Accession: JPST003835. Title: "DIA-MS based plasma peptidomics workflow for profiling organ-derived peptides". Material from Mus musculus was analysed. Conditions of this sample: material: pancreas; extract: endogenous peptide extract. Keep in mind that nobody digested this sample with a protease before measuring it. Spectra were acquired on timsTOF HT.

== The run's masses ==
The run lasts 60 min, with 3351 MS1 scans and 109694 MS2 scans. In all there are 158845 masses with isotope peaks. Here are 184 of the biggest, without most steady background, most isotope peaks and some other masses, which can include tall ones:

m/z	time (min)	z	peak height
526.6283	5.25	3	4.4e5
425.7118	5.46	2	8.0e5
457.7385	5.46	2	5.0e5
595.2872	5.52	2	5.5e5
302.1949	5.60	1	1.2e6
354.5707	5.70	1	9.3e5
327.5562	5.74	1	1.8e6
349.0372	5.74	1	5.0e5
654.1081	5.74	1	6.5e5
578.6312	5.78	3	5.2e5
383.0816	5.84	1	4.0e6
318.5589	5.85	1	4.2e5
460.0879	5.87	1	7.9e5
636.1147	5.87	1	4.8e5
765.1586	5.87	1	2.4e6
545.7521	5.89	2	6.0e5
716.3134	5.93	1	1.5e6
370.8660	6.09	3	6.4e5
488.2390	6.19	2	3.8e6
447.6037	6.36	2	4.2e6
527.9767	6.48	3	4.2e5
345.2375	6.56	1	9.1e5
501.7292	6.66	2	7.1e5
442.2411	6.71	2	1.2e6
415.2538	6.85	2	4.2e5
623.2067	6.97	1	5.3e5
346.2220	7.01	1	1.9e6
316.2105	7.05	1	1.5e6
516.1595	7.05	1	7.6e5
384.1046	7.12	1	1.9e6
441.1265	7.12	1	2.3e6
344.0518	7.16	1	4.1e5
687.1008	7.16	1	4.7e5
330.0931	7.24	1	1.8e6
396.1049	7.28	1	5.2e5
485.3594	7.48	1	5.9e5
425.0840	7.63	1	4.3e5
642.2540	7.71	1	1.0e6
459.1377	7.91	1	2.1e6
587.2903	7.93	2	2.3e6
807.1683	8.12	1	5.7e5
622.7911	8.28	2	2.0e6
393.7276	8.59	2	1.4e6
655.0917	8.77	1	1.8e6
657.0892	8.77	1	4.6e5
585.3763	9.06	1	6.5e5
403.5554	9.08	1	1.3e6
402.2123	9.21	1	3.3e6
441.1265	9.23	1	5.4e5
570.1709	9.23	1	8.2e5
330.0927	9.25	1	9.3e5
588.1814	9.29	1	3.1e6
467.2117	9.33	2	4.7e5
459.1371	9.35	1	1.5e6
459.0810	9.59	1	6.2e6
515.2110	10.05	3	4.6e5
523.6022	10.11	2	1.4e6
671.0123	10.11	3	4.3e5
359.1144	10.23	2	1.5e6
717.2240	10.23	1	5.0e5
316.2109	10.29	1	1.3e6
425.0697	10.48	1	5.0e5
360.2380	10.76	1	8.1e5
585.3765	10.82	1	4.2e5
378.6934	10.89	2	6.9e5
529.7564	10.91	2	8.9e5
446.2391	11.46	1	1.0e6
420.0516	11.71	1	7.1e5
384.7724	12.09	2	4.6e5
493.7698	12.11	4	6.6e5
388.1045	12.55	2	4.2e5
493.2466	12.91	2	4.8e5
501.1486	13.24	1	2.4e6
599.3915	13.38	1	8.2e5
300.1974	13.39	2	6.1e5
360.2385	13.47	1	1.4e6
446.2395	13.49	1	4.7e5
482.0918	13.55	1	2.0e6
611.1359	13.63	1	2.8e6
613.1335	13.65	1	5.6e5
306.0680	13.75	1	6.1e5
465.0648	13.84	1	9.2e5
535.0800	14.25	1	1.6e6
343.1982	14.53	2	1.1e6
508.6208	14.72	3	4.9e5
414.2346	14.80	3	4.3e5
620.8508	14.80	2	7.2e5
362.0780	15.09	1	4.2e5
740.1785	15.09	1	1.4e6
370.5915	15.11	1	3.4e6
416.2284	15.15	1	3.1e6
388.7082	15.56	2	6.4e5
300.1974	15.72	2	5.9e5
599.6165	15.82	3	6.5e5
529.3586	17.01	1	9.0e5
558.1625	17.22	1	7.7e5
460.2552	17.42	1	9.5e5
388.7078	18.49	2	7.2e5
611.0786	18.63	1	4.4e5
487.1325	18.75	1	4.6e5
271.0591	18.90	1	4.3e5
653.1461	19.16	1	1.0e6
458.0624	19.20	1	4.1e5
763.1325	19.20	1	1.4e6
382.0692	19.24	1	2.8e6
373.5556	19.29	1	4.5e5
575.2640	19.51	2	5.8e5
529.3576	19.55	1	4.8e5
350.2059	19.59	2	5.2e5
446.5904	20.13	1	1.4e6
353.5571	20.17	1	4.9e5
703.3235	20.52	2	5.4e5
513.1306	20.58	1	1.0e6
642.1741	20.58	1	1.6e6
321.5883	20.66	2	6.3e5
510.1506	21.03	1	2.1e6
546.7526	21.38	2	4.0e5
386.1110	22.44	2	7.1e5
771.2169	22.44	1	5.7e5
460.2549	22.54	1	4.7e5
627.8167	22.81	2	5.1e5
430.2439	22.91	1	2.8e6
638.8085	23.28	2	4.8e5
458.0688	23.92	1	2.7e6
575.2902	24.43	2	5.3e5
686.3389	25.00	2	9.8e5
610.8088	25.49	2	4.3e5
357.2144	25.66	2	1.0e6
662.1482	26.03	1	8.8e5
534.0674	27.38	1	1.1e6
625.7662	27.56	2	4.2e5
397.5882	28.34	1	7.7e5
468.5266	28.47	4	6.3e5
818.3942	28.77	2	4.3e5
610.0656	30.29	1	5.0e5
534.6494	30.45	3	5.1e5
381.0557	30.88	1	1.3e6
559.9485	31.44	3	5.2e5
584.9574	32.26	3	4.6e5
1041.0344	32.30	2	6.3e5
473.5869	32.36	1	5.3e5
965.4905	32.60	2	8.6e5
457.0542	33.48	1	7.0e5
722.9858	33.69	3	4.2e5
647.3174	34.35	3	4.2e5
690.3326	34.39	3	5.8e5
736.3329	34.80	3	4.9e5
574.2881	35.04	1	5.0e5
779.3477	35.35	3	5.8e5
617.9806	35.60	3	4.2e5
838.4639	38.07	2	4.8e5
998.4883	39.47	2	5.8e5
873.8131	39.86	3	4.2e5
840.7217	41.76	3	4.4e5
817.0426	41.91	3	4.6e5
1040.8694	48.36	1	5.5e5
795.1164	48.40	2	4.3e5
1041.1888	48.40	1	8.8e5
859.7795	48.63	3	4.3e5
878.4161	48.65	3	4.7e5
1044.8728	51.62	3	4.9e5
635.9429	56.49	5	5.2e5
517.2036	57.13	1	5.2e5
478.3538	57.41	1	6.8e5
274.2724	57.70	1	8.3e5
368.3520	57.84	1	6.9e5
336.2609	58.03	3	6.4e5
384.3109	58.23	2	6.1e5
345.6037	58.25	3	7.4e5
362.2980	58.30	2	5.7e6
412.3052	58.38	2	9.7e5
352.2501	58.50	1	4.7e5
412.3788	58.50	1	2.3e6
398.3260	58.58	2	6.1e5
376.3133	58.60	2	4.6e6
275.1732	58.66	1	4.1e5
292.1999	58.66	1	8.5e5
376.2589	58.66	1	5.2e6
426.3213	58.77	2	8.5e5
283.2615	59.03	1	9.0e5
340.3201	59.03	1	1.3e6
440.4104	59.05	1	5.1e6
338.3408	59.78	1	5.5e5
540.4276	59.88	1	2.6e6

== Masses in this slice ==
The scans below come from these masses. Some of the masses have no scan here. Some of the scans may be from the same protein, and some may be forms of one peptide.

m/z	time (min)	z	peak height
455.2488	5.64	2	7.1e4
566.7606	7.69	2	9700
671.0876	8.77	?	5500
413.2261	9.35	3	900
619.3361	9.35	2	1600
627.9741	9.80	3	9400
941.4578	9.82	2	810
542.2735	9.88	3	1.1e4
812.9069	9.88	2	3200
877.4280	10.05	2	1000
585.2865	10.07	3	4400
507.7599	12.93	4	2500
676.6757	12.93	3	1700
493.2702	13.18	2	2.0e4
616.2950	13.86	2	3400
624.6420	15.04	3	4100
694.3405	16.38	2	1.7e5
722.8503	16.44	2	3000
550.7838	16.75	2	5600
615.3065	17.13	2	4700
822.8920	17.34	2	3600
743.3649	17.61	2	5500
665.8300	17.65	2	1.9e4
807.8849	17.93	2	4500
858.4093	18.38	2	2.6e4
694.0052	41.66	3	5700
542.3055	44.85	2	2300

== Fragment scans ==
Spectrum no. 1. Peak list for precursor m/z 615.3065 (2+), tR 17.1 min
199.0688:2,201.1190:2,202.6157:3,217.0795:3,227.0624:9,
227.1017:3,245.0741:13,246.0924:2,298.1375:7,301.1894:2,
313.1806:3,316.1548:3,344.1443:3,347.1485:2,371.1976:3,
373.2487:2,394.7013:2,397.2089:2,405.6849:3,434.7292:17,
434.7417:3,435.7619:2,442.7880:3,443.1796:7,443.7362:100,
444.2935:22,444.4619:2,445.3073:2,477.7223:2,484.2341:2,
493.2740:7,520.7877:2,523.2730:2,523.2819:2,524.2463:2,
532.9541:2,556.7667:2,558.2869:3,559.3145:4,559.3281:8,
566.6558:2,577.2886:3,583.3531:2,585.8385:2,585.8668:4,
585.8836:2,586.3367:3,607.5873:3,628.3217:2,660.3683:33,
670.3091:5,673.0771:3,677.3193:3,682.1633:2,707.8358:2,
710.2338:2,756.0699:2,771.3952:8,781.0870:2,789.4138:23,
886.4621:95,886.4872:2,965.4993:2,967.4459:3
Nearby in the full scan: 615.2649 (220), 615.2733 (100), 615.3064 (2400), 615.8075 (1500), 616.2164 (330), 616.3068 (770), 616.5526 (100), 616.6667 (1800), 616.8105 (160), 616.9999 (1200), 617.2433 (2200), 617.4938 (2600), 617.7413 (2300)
Peak annotations:
217.0795 → a2
227.0624 → b2-H2O
227.1017 → int. PE
245.0741 → b2
316.1548 → a3
344.1443 → b3
373.2487 → y3
434.7292 → y8-H2O^2
443.1796 → int. PETD
443.7362 → y8^2
444.2935 → y4
493.2740 → y9^2
556.7667 → b10^2
559.3145 → y5
660.3683 → y6
771.3952 → y7-H2O
789.4138 → y7
886.4621 → y8
Likeliest peptide: EDVPETDARVV - 99%

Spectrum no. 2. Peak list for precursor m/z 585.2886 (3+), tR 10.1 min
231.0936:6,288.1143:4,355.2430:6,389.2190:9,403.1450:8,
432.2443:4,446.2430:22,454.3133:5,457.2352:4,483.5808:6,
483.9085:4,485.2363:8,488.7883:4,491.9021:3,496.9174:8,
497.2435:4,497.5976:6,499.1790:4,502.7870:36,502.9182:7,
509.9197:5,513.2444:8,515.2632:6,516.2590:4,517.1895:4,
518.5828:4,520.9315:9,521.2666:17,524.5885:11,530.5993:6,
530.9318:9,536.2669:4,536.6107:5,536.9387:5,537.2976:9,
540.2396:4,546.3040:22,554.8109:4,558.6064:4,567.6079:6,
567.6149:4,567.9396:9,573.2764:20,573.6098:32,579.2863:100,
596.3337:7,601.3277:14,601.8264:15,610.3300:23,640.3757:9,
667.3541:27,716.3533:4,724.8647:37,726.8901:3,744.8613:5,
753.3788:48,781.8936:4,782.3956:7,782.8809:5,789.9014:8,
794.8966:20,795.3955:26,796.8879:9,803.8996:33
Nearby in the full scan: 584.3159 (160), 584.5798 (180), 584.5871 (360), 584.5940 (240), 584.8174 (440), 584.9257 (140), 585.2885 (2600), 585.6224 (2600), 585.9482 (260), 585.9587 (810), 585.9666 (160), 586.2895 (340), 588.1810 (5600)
Peak annotations:
231.0936 → y2-H2O
288.1143 → y3-H2O
355.2430 → b3
389.2190 → b7^2
403.1450 → y4-H2O
446.2430 → b8^2
454.3133 → b4
502.7870 → b9^2
517.1895 → y5-H2O
537.2976 → b10-H2O^2
546.3040 → b10^2
579.2863 → precursor-H2O^3
601.3277 → b11-H2O^2
601.8264 → b11-NH3^2
610.3300 → b11^2
640.3757 → b6
667.3541 → b12^2
716.3533 → b13-NH3^2
724.8647 → b13^2
744.8613 → b14-NH3^2
753.3788 → b14^2
794.8966 → b15-H2O^2
795.3955 → b15-NH3^2
803.8996 → b15^2
Likeliest peptide: RVVVGEHNLSQNDGTE - 99%

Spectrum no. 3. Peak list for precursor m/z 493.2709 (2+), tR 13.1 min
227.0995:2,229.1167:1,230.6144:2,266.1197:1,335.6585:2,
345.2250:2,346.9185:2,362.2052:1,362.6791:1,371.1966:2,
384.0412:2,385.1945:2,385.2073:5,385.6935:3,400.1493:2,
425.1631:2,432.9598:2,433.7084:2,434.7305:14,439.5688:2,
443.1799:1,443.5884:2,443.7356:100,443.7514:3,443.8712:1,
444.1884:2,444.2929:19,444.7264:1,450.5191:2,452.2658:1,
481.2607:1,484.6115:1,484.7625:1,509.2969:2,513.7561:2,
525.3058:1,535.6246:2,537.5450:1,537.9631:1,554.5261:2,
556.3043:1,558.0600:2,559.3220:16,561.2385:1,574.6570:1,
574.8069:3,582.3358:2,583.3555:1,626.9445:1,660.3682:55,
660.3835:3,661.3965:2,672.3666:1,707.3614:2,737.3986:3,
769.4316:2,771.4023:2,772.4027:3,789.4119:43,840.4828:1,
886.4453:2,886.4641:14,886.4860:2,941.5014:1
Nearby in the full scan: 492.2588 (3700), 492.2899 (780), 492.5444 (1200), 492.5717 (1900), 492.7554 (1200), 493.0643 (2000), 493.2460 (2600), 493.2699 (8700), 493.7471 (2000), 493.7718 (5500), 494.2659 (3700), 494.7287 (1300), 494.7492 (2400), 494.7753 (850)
Against scan 1, this peptide measures about 244.07 Da lighter. Recurring here: that scan's y4, y5, y6, y7, y8 and y8^2. Moved by the same mass, divided by the ion's charge: scan 1's b10^2 to 434.7305 (b8^2 here).
Peak annotations:
385.1945 → b7^2
434.7305 → b8^2
443.1799 → int. PETD
443.7356 → y8^2
444.2929 → y4
559.3220 → y5
660.3682 → y6
771.4023 → y7-H2O
789.4119 → y7
886.4641 → y8
Likeliest peptide: VPETDARVV - 98%

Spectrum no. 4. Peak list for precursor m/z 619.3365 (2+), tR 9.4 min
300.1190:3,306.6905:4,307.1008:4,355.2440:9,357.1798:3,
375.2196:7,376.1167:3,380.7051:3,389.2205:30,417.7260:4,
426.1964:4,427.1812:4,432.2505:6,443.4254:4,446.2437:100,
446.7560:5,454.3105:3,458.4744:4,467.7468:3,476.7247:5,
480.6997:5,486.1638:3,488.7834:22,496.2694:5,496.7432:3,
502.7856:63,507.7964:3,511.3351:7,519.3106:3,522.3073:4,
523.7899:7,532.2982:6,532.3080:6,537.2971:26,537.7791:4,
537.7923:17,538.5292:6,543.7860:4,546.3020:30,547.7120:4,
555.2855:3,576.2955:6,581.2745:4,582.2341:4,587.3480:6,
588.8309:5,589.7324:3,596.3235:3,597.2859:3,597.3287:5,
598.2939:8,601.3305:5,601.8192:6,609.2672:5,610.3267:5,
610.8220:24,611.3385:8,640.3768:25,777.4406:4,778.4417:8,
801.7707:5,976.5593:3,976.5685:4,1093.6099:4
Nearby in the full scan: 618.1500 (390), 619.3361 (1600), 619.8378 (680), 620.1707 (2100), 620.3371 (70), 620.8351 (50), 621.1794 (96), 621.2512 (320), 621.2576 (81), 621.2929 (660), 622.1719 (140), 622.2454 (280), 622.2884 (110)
Against scan 2, this peptide measures about 516.19 Da lighter. Shared peaks include scan 2's b3, b4, b6, b7^2, b8^2, b9^2 and b10^2.
Peak annotations:
355.2440 → b3
380.7051 → b7-NH3^2
389.2205 → b7^2
446.2437 → b8^2
454.3105 → b4
502.7856 → b9^2
511.3351 → b5
537.2971 → b10-H2O^2
537.7923 → b10-NH3^2
546.3020 → b10^2
598.2939 → y5
610.3267 → precursor-H2O^2
610.8220 → precursor-NH3^2
640.3768 → b6
777.4406 → b7
Likeliest peptide: RVVVGEHNLSQ - 99%

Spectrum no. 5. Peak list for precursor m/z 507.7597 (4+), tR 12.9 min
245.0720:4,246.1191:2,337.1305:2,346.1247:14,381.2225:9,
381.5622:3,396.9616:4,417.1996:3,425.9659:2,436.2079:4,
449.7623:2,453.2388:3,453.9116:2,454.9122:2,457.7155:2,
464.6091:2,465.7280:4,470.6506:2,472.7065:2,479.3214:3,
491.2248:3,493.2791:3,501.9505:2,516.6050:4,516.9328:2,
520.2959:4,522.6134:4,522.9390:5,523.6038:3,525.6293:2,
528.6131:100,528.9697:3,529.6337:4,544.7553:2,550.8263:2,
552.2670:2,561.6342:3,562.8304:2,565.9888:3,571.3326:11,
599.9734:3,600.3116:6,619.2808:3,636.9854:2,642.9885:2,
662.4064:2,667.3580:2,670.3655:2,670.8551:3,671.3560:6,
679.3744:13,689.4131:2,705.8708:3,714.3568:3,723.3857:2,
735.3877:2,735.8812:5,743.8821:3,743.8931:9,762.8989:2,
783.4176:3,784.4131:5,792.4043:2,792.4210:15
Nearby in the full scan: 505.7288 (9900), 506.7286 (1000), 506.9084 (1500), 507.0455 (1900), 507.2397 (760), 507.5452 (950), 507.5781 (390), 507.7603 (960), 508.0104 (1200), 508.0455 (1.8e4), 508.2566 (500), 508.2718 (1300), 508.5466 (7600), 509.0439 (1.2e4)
Peak annotations:
346.1247 → b3
381.2225 → y11^3
528.6131 → y15^3
561.6342 → y16^3
571.3326 → y11^2
599.9734 → y17^3
600.3116 → y17^3 13C
642.9885 → y18^3
670.3655 → y13-H2O^2
670.8551 → y13-NH3^2
679.3744 → y13^2
735.3877 → y14-NH3^2
743.8931 → y14^2
783.4176 → y15-H2O^2
792.4210 → y15^2
Likeliest peptide: TEDVPETDARVVGGAEARR - 90%

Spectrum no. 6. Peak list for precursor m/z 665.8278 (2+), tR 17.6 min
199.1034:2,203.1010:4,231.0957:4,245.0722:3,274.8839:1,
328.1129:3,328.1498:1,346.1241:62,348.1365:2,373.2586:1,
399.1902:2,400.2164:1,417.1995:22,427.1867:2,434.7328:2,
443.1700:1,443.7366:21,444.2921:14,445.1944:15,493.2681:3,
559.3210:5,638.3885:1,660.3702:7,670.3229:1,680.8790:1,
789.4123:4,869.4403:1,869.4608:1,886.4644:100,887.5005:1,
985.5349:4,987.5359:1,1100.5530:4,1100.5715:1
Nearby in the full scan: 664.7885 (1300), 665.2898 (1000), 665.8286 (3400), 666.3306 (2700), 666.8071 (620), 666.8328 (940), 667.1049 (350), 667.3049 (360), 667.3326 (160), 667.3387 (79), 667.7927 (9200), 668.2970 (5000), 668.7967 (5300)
Relative to scan 1, the neutral mass is about 101.04 Da heavier. Shared peaks include scan 1's y3, y4, y5, y6, y7, y8, y8^2 and y9^2. Moved by the same mass: scan 1's b2 to 346.1241 (b3 here), b3 to 445.1944 (b4 here).
Peak annotations:
203.1010 → a2
231.0957 → b2
328.1129 → b3-H2O
328.1498 → int. PET
346.1241 → b3
373.2586 → y3
417.1995 → a4
427.1867 → b4-H2O
434.7328 → y8-H2O^2
443.7366 → y8^2
444.2921 → y4
445.1944 → b4
493.2681 → y9^2
559.3210 → y5
660.3702 → y6
789.4123 → y7
869.4403 → y8-NH3
886.4644 → y8
985.5349 → y9
1100.5530 → y10
Likeliest peptide: TEDVPETDARVV - 99%

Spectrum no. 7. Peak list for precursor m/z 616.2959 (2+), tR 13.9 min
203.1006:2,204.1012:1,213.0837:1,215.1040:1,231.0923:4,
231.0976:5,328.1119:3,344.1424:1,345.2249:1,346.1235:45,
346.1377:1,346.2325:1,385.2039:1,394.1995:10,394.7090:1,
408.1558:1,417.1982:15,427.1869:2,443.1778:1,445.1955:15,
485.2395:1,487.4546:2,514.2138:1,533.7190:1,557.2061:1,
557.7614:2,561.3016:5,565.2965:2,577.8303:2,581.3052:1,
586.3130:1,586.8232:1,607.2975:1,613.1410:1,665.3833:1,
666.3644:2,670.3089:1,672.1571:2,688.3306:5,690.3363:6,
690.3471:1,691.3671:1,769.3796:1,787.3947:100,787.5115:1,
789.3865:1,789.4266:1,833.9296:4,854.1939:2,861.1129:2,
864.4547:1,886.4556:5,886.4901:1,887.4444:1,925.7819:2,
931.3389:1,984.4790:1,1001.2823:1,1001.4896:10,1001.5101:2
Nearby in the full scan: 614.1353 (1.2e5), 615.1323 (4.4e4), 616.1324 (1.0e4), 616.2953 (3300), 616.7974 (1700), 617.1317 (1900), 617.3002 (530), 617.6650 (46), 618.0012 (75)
Against scan 6, this peptide measures about 99.06 Da lighter. Shared peaks include scan 6's b2, b3 and b4. Shifted by that mass, divided by the ion's charge: that scan's y4 to 345.2249 (y3 here), y6 to 561.3016 (y5 here), y7 to 690.3363 (y6 here), y8 to 787.3947 (y7 here), y8^2 to 394.1995 (y7^2 here).
Peak annotations:
203.1006 → a2
213.0837 → b2-H2O
215.1040 → int. DV
231.0976 → b2
328.1119 → b3-H2O
344.1424 → int. EDV
345.2249 → y3
346.1235 → b3
394.1995 → y7^2
417.1982 → a4
427.1869 → b4-H2O
443.1778 → int. PETD
445.1955 → b4
514.2138 → int. PETDA
557.7614 → b10^2
561.3016 → y5
607.2975 → precursor-H2O^2
690.3363 → y6
769.3796 → y7-H2O
787.3947 → y7
886.4556 → y8
984.4790 → y9-NH3
1001.4896 → y9
Likeliest peptide: TEDVPETDARV - 99%

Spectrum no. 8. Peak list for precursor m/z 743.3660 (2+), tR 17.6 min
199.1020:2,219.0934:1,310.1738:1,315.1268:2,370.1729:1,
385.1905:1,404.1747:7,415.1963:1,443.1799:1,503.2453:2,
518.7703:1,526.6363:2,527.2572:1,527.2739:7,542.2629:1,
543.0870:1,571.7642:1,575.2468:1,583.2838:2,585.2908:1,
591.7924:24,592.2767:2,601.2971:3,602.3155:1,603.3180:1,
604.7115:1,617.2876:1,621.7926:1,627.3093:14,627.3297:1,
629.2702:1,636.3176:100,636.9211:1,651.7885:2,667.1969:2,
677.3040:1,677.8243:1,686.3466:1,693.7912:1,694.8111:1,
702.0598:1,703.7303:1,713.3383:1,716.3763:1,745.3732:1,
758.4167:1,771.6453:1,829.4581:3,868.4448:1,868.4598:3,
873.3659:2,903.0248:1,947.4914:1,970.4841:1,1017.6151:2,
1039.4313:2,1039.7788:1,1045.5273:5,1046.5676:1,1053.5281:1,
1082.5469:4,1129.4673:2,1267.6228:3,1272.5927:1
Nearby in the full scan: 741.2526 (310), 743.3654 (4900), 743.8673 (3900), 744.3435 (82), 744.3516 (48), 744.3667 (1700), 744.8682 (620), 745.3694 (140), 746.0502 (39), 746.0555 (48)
Peak annotations:
219.0934 → y2
404.1747 → y5
443.1799 → int. PETD
503.2453 → y6
602.3155 → y7
627.3093 → y13-H2O^2
636.3176 → y13^2
758.4167 → y8
829.4581 → y9
1045.5273 → y11
1082.5469 → b10
1267.6228 → b13
Likeliest peptide: DVPETDARVVGGAEA - 99%

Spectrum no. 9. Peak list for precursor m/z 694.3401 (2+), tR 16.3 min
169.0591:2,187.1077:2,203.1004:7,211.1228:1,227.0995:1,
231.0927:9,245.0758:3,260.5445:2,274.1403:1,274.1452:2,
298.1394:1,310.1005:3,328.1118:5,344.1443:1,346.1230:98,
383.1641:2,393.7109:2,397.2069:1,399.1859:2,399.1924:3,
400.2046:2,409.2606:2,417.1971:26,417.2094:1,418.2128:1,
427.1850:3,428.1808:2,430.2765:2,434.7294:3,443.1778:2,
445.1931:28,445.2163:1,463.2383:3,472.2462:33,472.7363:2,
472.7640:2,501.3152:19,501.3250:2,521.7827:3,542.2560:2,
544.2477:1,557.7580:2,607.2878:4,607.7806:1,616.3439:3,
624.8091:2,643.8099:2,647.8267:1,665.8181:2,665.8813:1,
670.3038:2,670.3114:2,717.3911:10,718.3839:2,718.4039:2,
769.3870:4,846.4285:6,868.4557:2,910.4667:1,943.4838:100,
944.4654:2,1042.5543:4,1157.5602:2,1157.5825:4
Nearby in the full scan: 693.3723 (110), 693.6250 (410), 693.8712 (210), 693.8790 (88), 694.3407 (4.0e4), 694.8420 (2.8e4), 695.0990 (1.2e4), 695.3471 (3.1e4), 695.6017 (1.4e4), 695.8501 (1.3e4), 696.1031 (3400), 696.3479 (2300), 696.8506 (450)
Against scan 6, the neutral mass is about 57.02 Da heavier. The peaks in common include scan 6's b3 and b4. Shifted by that mass: scan 6's y3 to 430.2765 (y4 here), y4 to 501.3152 (y5 here), y5 to 616.3439 (y6 here), y6 to 717.3911 (y7 here), y7 to 846.4285 (y8 here).
Peak annotations:
203.1004 → a2
245.0758 → int. ED
328.1118 → b3-H2O
344.1443 → int. EDV
346.1230 → b3
417.1971 → a4
427.1850 → b4-H2O
430.2765 → y4
443.1778 → int. PETD
445.1931 → b4
463.2383 → y9-H2O^2
472.2462 → y9^2
501.3152 → y5
521.7827 → y10^2
557.7580 → b10^2
607.2878 → b11^2
616.3439 → y6
643.8099 → y12^2
647.8267 → b12-H2O^2
670.3114 → int. PETDAR
717.3911 → y7
846.4285 → y8
943.4838 → y9
1042.5543 → y10
1157.5825 → y11
Likeliest peptide: TEDVPETDARVVG - 99%

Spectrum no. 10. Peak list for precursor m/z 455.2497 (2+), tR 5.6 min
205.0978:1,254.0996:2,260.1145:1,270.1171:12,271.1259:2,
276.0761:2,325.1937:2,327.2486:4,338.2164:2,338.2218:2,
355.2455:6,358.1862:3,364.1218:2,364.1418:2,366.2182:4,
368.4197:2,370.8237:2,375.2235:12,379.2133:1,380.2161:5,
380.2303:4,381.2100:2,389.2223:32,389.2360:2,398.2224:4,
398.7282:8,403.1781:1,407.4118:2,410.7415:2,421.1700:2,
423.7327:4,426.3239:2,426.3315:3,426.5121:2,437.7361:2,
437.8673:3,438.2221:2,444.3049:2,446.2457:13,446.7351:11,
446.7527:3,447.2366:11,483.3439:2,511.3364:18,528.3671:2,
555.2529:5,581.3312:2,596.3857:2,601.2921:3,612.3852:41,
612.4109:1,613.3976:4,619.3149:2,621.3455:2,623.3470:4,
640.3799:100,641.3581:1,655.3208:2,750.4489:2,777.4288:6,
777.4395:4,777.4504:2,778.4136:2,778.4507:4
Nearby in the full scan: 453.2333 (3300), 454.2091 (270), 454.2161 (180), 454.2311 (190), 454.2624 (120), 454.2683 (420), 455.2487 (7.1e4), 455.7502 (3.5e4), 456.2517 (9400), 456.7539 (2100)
Compared with scan 4, the neutral mass is about 328.17 Da lighter. Recurring here: that scan's b3, b5, b6, b7 and b7^2. Shifted by that mass: scan 4's y5 to 270.1171 (y2 here).
Peak annotations:
270.1171 → y2
327.2486 → a3
338.2164 → b3-NH3
355.2455 → b3
380.2161 → b7-H2O^2
389.2223 → b7^2
446.2457 → precursor-H2O^2
446.7351 → precursor-NH3^2
447.2366 → precursor-NH3^2 13C
483.3439 → a5
511.3364 → b5
555.2529 → y5
612.3852 → a6
623.3470 → b6-NH3
640.3799 → b6
777.4395 → b7
Likeliest peptide: RVVVGEHN - 90%

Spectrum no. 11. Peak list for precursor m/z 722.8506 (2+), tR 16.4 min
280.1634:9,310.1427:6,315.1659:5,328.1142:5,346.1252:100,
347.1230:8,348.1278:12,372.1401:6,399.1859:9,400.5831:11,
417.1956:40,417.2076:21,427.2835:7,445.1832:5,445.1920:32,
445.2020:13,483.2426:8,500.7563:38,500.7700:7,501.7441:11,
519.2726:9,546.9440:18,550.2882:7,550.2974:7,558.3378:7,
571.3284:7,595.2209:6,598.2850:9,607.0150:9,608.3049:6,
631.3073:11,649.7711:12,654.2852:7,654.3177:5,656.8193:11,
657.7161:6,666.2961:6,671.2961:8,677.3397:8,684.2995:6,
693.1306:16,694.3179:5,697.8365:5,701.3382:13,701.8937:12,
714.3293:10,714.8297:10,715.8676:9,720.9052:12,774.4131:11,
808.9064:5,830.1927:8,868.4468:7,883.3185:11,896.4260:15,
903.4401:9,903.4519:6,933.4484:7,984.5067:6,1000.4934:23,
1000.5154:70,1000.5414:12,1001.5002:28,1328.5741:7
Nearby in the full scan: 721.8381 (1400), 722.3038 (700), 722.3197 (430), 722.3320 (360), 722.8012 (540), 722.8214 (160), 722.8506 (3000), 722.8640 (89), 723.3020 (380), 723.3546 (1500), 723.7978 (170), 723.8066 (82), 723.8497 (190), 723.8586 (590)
Against scan 9, the neutral mass is about 57.02 Da heavier. The peaks in common include scan 9's b3 and b4. Shifted by that mass, divided by the ion's charge: that scan's y5 to 558.3378 (y6 here), y7 to 774.4131 (y8 here), y8 to 903.4519 (y9 here), y9 to 1000.5154 (y10 here), y9^2 to 500.7563 (y10^2 here).
Peak annotations:
328.1142 → b3-H2O
346.1252 → b3
417.1956 → a4
445.1920 → b4
500.7563 → y10^2
550.2882 → y11^2
558.3378 → y6
598.2850 → b11-H2O^2
656.8193 → b12^2
671.2961 → b6
714.3293 → precursor-NH3^2
714.8297 → precursor-NH3^2 13C
774.4131 → y8
903.4519 → y9
1000.5154 → y10
Likeliest peptide: TEDVPETDARVVGG - 90%

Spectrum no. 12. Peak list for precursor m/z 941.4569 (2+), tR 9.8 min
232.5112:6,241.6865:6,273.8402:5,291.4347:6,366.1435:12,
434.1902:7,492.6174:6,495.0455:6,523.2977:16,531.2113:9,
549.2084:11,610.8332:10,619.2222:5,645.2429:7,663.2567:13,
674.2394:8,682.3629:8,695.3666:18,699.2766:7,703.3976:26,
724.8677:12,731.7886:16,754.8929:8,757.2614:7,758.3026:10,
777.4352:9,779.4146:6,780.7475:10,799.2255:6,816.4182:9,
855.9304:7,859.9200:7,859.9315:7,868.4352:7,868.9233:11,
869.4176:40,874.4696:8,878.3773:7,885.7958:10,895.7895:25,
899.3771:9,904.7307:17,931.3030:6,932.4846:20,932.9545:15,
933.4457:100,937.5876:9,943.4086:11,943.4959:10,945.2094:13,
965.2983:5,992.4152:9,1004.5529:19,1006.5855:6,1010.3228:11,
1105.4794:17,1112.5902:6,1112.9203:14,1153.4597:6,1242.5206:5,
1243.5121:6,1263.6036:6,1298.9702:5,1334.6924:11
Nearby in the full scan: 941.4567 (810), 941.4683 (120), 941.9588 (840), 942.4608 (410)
Relative to scan 4, the neutral mass is about 644.24 Da heavier. Recurring here: that scan's b7. Shifted by that mass, divided by the ion's charge: that scan's b10^2 to 868.4352 (b16^2 here), y5 to 1242.5206 (y11 here).
Peak annotations:
434.1902 → y4
531.2113 → y5-H2O
549.2084 → y5
645.2429 → y6-H2O
663.2567 → y6
724.8677 → b13^2
777.4352 → b7
859.9200 → b16-NH3^2
868.4352 → b16^2
874.4696 → b8-NH3
932.9545 → precursor-NH3^2
1004.5529 → b9
1105.4794 → y10
1242.5206 → y11
Likeliest peptide: RVVVGEHNLSQNDGTEQ - 90%

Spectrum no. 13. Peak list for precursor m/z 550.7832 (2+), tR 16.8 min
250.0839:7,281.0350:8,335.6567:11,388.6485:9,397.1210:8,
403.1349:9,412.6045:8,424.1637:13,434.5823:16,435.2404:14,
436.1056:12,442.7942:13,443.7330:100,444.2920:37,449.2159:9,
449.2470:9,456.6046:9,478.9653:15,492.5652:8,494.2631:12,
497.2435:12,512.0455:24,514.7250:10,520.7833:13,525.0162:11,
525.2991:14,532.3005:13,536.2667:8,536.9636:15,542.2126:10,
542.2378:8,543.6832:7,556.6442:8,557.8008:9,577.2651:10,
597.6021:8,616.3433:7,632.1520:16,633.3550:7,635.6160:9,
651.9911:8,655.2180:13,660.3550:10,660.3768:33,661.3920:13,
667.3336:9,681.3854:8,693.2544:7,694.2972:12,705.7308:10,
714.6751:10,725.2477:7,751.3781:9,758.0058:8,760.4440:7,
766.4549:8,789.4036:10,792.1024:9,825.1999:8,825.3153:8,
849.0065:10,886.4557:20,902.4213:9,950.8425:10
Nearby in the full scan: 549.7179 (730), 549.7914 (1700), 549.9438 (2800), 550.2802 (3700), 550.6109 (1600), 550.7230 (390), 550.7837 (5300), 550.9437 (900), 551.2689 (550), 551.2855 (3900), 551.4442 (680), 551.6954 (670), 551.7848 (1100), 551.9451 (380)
Against scan 3, the neutral mass is about 115.02 Da heavier. The peaks in common include that scan's y4, y6, y7, y8 and y8^2.
Peak annotations:
443.7330 → y8^2
444.2920 → y4
542.2378 → b5
660.3768 → y6
789.4036 → y7
886.4557 → y8
Likeliest peptide: DVPETDARVV - 95%

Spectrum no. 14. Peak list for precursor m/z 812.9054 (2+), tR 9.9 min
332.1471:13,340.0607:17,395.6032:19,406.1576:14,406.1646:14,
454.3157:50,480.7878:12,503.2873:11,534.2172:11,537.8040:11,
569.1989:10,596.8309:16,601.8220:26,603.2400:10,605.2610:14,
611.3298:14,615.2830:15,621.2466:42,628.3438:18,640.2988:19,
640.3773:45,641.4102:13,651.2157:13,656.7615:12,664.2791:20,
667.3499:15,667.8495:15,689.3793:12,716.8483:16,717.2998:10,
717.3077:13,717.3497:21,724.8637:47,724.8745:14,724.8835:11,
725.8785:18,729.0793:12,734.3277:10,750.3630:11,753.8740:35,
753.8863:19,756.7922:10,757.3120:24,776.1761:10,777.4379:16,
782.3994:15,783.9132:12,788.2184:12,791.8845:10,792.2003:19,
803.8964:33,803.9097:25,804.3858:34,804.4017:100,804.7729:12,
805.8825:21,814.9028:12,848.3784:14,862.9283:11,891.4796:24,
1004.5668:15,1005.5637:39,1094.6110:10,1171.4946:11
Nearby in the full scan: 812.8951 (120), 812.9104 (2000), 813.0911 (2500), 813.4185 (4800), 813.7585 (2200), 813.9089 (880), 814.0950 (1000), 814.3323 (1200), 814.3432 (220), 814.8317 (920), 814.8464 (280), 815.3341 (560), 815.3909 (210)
Against scan 2, the neutral mass is about 129.05 Da lighter. Shared peaks include that scan's b4, b6, b12^2 and b13^2.
Peak annotations:
406.1576 → y4
454.3157 → b4
534.2172 → y5
601.8220 → b11-NH3^2
603.2400 → y6-H2O
621.2466 → y6
640.3773 → b6
667.3499 → b12^2
667.8495 → b12^2 13C
717.3077 → y7-NH3
724.8637 → b13^2
734.3277 → y7
777.4379 → b7
803.8964 → precursor-H2O^2
804.3858 → precursor-NH3^2
848.3784 → y8
891.4796 → b8
1004.5668 → b9
1171.4946 → y11
Likeliest peptide: RVVVGEHNLSQNDGT - 99%

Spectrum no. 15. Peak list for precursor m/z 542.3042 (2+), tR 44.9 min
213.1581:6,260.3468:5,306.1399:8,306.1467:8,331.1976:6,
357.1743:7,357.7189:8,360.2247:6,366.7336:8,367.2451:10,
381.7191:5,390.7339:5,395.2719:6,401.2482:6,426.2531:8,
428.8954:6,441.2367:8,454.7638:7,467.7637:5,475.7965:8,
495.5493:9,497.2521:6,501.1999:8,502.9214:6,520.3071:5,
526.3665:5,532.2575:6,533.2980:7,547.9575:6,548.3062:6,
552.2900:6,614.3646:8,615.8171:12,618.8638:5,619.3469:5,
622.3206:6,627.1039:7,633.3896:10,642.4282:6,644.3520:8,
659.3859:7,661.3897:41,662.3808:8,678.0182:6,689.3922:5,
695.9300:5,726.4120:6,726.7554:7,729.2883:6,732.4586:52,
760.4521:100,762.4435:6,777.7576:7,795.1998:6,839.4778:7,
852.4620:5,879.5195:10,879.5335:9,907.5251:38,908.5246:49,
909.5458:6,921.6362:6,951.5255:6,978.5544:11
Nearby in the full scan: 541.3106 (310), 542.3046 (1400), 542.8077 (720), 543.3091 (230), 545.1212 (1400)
Peak annotations:
306.1467 → y3-H2O
331.1976 → b5^2
520.3071 → a4
533.2980 → precursor-H2O^2
548.3062 → b4
633.3896 → a5
644.3520 → b5-NH3
661.3897 → b5
732.4586 → a6
760.4521 → b6
839.4778 → y7
879.5335 → a7
907.5251 → b7
978.5544 → b8
Likeliest peptide: MLRFLVFAS - 95%

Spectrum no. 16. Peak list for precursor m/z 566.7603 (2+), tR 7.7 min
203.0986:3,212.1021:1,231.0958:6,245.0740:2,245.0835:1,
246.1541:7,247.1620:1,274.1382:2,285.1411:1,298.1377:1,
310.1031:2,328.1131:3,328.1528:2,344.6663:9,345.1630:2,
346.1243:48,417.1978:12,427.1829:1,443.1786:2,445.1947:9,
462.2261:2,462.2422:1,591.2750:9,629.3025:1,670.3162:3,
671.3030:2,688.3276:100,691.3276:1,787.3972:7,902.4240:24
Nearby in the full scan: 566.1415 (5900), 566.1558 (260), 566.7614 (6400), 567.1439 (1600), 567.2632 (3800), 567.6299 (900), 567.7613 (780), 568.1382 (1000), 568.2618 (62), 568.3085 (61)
Compared with scan 7, this peptide measures about 99.07 Da lighter. Recurring here: that scan's b2, b3 and b4. Moved by the same mass, divided by the ion's charge: scan 7's y3 to 246.1541 (y2 here), y5 to 462.2261 (y4 here), y6 to 591.2750 (y5 here), y7 to 688.3276 (y6 here), y7^2 to 344.6663 (y6^2 here).
Peak annotations:
203.0986 → a2
231.0958 → b2
246.1541 → y2
328.1131 → b3-H2O
328.1528 → int. PET
344.6663 → y6^2
346.1243 → b3
417.1978 → a4
427.1829 → b4-H2O
443.1786 → int. PETD
445.1947 → b4
462.2261 → y4
591.2750 → y5
670.3162 → y6-H2O
671.3030 → y6-NH3
688.3276 → y6
787.3972 → y7
902.4240 → y8
Likeliest peptide: TEDVPETDAR - 99%

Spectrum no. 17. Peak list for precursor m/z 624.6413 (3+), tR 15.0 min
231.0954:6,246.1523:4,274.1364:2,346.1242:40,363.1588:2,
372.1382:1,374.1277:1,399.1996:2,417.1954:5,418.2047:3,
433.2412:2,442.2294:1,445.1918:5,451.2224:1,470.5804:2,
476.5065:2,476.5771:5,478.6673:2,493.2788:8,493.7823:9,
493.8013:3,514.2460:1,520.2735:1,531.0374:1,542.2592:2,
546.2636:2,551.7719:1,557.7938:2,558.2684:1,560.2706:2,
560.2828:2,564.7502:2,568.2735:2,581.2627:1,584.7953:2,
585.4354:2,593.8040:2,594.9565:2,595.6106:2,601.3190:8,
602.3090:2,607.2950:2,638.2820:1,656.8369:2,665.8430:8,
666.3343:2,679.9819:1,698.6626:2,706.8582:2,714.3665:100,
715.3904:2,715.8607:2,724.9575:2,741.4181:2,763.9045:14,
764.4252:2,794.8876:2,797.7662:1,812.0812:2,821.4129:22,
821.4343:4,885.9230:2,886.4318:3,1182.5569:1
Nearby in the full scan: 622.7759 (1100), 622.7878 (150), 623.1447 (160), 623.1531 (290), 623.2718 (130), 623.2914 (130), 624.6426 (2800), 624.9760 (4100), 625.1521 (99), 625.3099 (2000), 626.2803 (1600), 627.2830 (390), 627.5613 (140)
Compared with scan 5, this peptide measures about 156.11 Da lighter. Shared peaks include that scan's b3. Shifted by that mass, divided by the ion's charge: scan 5's y11^2 to 493.2788 (y10^2 here), y13^2 to 601.3190 (y12^2 here), y14^2 to 665.8430 (y13^2 here), y15^2 to 714.3665 (y14^2 here).
Peak annotations:
231.0954 → b2
246.1523 → y2
346.1242 → b3
417.1954 → a4
445.1918 → b4
493.2788 → y10^2
493.7823 → y10^2 13C
542.2592 → y6-H2O
560.2828 → y6
601.3190 → y12^2
607.2950 → b11^2
656.8369 → y13-H2O^2
665.8430 → y13^2
714.3665 → y14^2
763.9045 → y15^2
821.4129 → y16^2
885.9230 → y17^2
886.4318 → y17^2 13C
Likeliest peptide: TEDVPETDARVVGGAEAR - 99%

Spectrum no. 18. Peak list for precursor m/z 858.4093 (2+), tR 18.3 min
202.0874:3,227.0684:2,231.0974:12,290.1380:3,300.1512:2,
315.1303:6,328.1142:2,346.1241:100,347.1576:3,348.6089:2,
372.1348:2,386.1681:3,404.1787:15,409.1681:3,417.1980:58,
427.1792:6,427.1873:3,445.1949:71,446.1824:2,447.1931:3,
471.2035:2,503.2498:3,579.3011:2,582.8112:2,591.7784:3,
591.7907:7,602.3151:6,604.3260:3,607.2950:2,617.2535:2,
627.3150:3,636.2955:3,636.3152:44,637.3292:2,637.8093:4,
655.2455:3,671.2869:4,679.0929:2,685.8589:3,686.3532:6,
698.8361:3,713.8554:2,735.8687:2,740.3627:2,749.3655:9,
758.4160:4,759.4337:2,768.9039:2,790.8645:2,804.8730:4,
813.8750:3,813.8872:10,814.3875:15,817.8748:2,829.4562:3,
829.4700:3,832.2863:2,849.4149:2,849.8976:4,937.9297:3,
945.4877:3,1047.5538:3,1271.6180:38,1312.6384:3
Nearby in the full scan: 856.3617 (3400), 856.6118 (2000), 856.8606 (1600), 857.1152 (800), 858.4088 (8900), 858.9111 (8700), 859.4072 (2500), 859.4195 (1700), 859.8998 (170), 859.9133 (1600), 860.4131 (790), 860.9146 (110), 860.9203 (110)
Compared with scan 17, this peptide measures about 156.10 Da lighter. The peaks in common include that scan's b2, b3, b4 and b11^2. Shifted by that mass, divided by the ion's charge: scan 17's y6 to 404.1787 (y5 here), y14^2 to 636.3152 (y13^2 here), y15^2 to 685.8589 (y14^2 here).
Peak annotations:
231.0974 → b2
290.1380 → y3
315.1303 → int. GGAE
328.1142 → b3-H2O
346.1241 → b3
347.1576 → y4
386.1681 → y5-H2O
404.1787 → y5
417.1980 → a4
427.1792 → b4-H2O
445.1949 → b4
503.2498 → y6
602.3151 → y7
607.2950 → b11^2
627.3150 → y13-H2O^2
636.3152 → y13^2
671.2869 → b6
685.8589 → y14^2
713.8554 → b14^2
740.3627 → b15-H2O^2
749.3655 → b15^2
758.4160 → y8
804.8730 → b16-H2O^2
813.8872 → b16^2
814.3875 → b16^2 13C
829.4562 → y9
849.4149 → precursor-H2O^2
849.8976 → precursor-NH3^2
1271.6180 → y13
1312.6384 → b12
Likeliest peptide: TEDVPETDARVVGGAEA - 99%

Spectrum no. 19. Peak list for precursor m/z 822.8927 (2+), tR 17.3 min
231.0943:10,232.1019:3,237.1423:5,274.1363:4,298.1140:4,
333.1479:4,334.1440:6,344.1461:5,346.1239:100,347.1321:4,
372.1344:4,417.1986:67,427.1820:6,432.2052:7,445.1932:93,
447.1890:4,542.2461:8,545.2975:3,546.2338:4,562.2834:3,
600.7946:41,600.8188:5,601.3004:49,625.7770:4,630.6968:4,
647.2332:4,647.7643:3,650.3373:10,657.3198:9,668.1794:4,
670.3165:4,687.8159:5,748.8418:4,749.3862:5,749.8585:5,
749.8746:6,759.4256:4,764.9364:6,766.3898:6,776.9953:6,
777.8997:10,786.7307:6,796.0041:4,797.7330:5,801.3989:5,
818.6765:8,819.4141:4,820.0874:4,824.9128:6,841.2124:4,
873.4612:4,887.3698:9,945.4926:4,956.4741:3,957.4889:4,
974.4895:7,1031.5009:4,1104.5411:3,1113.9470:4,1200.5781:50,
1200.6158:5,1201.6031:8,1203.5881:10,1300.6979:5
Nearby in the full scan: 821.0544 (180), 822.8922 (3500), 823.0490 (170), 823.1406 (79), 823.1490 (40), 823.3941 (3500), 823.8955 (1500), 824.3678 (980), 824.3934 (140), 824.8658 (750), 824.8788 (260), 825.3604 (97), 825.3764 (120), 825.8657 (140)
Against scan 18, this peptide measures about 71.03 Da lighter. The peaks in common include scan 18's b2, b3 and b4. Shifted by that mass, divided by the ion's charge: scan 18's y6 to 432.2052 (y5 here), y13 to 1200.5781 (y12 here), y13^2 to 600.7946 (y12^2 here), y14^2 to 650.3373 (y13^2 here).
Peak annotations:
231.0943 → b2
344.1461 → int. EDV
346.1239 → b3
417.1986 → a4
427.1820 → b4-H2O
432.2052 → y5
445.1932 → b4
542.2461 → b5
600.7946 → y12^2
601.3004 → y12^2 13C
650.3373 → y13^2
670.3165 → int. PETDAR
887.3698 → b8
956.4741 → y10-H2O
974.4895 → y10
1200.5781 → y12
Likeliest peptide: TEDVPETDARVVGGAE - 90%

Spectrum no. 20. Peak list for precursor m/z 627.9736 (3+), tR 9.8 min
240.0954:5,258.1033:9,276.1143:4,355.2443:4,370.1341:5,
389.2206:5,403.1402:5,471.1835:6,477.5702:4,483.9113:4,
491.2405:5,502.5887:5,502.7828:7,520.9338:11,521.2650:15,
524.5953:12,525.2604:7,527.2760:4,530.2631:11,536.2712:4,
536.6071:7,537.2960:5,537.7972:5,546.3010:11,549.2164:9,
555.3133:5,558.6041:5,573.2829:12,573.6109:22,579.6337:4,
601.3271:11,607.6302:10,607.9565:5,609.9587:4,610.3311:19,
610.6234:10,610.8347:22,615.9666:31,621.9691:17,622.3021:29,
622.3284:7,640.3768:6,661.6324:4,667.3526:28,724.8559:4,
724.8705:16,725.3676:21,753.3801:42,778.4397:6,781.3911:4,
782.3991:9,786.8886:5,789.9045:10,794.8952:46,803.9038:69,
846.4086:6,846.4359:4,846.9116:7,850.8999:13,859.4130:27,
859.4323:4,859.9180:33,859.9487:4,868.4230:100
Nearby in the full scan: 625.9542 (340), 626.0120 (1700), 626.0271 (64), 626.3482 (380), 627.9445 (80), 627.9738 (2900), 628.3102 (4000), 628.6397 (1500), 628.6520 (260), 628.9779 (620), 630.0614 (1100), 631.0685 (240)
Same neutral mass as scan 12, at another charge and at about the same time. Recurring here: that scan's b13^2, b16^2 and y5.
Peak annotations:
276.1143 → y2
355.2443 → b3
389.2206 → b7^2
502.7828 → b9^2
537.2960 → b10-H2O^2
537.7972 → b10-NH3^2
546.3010 → b10^2
549.2164 → y5
601.3271 → b11-H2O^2
610.3311 → b11^2
610.8347 → b11^2 13C
621.9691 → precursor-H2O^3
622.3021 → precursor-NH3^3
640.3768 → b6
667.3526 → b12^2
724.8705 → b13^2
725.3676 → b13^2 13C
753.3801 → b14^2
794.8952 → b15-H2O^2
803.9038 → b15^2
859.4130 → b16-H2O^2
859.9180 → b16-NH3^2
868.4230 → b16^2
Likeliest peptide: RVVVGEHNLSQNDGTEQ - 99%

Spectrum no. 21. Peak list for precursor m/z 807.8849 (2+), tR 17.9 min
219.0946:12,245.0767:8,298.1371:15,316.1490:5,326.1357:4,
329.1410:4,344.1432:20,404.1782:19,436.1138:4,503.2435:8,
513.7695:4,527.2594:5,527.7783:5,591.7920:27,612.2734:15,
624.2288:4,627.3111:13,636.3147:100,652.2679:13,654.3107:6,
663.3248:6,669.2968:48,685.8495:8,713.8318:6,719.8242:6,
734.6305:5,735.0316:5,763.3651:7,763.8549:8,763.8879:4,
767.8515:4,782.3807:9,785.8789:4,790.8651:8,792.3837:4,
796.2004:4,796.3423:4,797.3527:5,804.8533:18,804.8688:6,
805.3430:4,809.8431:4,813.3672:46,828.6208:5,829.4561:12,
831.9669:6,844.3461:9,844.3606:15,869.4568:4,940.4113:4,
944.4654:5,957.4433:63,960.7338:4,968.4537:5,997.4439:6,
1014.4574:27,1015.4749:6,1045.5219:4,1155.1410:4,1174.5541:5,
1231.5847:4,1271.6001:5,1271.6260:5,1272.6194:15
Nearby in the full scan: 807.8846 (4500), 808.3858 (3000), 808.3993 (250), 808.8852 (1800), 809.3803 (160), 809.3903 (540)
Relative to scan 18, this peptide measures about 101.05 Da lighter. Recurring here: that scan's y5, y6, y9, y13, y13^2 and y14^2. Moved by the same mass, divided by the ion's charge: scan 18's b3 to 245.0767 (b2 here), b4 to 344.1432 (b3 here), b14^2 to 663.3248 (b13^2 here), b16^2 to 763.3651 (b15^2 here).
Peak annotations:
219.0946 → y2
245.0767 → b2
316.1490 → a3
326.1357 → b3-H2O
329.1410 → y4-H2O
344.1432 → b3
404.1782 → y5
503.2435 → y6
627.3111 → y13-H2O^2
636.3147 → y13^2
654.3107 → b13-H2O^2
663.3248 → b13^2
685.8495 → y14^2
763.3651 → b15^2
829.4561 → y9
944.4654 → y10
1045.5219 → y11
1174.5541 → y12
1271.6260 → y13
Likeliest peptide: EDVPETDARVVGGAEA - 99%

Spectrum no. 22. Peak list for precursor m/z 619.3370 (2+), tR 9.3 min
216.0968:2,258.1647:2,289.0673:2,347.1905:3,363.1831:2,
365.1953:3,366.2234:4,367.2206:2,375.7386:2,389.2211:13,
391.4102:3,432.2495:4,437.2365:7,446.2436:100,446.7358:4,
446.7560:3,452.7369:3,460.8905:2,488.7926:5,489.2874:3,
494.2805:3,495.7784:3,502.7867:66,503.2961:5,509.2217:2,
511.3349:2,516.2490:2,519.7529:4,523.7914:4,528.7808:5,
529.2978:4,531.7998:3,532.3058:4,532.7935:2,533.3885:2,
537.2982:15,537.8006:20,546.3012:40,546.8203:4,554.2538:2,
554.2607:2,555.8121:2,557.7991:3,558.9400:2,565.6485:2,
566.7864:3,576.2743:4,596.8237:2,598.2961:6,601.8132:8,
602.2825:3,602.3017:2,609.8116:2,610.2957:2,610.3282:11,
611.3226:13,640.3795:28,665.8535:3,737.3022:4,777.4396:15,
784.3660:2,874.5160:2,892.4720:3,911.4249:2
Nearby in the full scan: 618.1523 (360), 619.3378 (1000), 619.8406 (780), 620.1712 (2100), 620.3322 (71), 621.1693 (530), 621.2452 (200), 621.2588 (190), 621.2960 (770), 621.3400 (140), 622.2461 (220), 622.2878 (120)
The same precursor as scan 4 and at about the same time. Recurring here: scan 4's b5, b6, b7, b7^2, b8^2, b9^2, b10^2 and y5.
Peak annotations:
216.0968 → y2-H2O
347.1905 → y3
365.1953 → int. HNL
389.2211 → b7^2
437.2365 → b8-H2O^2
446.2436 → b8^2
502.7867 → b9^2
511.3349 → b5
537.2982 → b10-H2O^2
546.3012 → b10^2
598.2961 → y5
610.3282 → precursor-H2O^2
640.3795 → b6
777.4396 → b7
784.3660 → y7
Likeliest peptide: RVVVGEHNLSQ - 99%

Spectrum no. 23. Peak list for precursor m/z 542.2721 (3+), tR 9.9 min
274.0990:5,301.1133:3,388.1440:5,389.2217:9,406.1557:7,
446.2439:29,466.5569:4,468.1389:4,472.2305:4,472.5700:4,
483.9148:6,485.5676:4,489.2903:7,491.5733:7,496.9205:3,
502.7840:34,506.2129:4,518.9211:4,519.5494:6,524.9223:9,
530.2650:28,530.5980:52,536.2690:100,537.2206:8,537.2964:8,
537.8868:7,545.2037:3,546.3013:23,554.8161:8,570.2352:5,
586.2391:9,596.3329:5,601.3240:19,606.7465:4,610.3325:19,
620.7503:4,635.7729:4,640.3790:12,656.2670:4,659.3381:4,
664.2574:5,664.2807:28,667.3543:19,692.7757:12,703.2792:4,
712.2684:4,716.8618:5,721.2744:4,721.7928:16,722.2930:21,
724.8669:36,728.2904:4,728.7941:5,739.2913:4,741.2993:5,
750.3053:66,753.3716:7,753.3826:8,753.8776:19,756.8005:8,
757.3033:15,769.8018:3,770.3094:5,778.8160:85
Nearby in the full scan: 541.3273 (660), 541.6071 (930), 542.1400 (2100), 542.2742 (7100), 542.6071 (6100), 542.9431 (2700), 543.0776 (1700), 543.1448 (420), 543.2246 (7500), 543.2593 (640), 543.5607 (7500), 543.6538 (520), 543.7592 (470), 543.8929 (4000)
The same neutral mass as scan 14, at another charge and at about the same time. Recurring here: scan 14's b6, b12^2, b13^2 and y4.
Peak annotations:
274.0990 → y3-H2O
388.1440 → y4-H2O
389.2217 → b7^2
406.1557 → y4
446.2439 → b8^2
502.7840 → b9^2
536.2690 → precursor-H2O^3
537.2964 → b10-H2O^2
546.3013 → b10^2
601.3240 → b11-H2O^2
610.3325 → b11^2
640.3790 → b6
667.3543 → b12^2
724.8669 → b13^2
753.3716 → b14^2
Likeliest peptide: RVVVGEHNLSQNDGT - 99%

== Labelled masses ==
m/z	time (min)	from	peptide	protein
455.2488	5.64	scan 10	RVVVGEHN	Cela1
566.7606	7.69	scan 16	TEDVPETDAR	Cela1
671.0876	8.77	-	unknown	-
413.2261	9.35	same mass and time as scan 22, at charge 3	RVVVGEHNLSQ	Cela1
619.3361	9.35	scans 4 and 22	RVVVGEHNLSQ	Cela1
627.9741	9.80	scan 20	RVVVGEHNLSQNDGTEQ	Cela1
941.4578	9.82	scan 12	RVVVGEHNLSQNDGTEQ	Cela1
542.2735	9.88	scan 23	RVVVGEHNLSQNDGT	Cela1
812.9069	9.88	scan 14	RVVVGEHNLSQNDGT	Cela1
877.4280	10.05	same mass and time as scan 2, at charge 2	RVVVGEHNLSQNDGTE	Cela1
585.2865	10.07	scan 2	RVVVGEHNLSQNDGTE	Cela1
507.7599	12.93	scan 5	TEDVPETDARVVGGAEARR	Cela1
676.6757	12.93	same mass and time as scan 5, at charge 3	TEDVPETDARVVGGAEARR	Cela1
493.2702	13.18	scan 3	VPETDARVV	Cela1
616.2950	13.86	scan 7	TEDVPETDARV	Cela1
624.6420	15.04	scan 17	TEDVPETDARVVGGAEAR	Cela1
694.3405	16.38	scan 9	TEDVPETDARVVG	Cela1
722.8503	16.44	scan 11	TEDVPETDARVVGG	Cela1
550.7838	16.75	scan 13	DVPETDARVV	Cela1
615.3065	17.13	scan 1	EDVPETDARVV	Cela1
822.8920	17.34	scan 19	TEDVPETDARVVGGAE	Cela1
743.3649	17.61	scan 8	DVPETDARVVGGAEA	Cela1
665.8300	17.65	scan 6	TEDVPETDARVV	Cela1
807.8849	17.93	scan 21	EDVPETDARVVGGAEA	Cela1
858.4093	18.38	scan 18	TEDVPETDARVVGGAEA	Cela1
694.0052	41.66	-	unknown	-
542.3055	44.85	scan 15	MLRFLVFAS	Cela1

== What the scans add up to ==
- Scans 1, 2, 3, 4, 5, 6, 7, 8, 9, 10, 11, 12, 13, 14, 15, 16, 17, 18, 19, 20, 21, 22 and 23: 20 peptides of Chymotrypsin-like elastase family member 1 (Cela1, Q91X79). These scans cover residues 1-9, 17-35 and 80-96 of its 266 residues.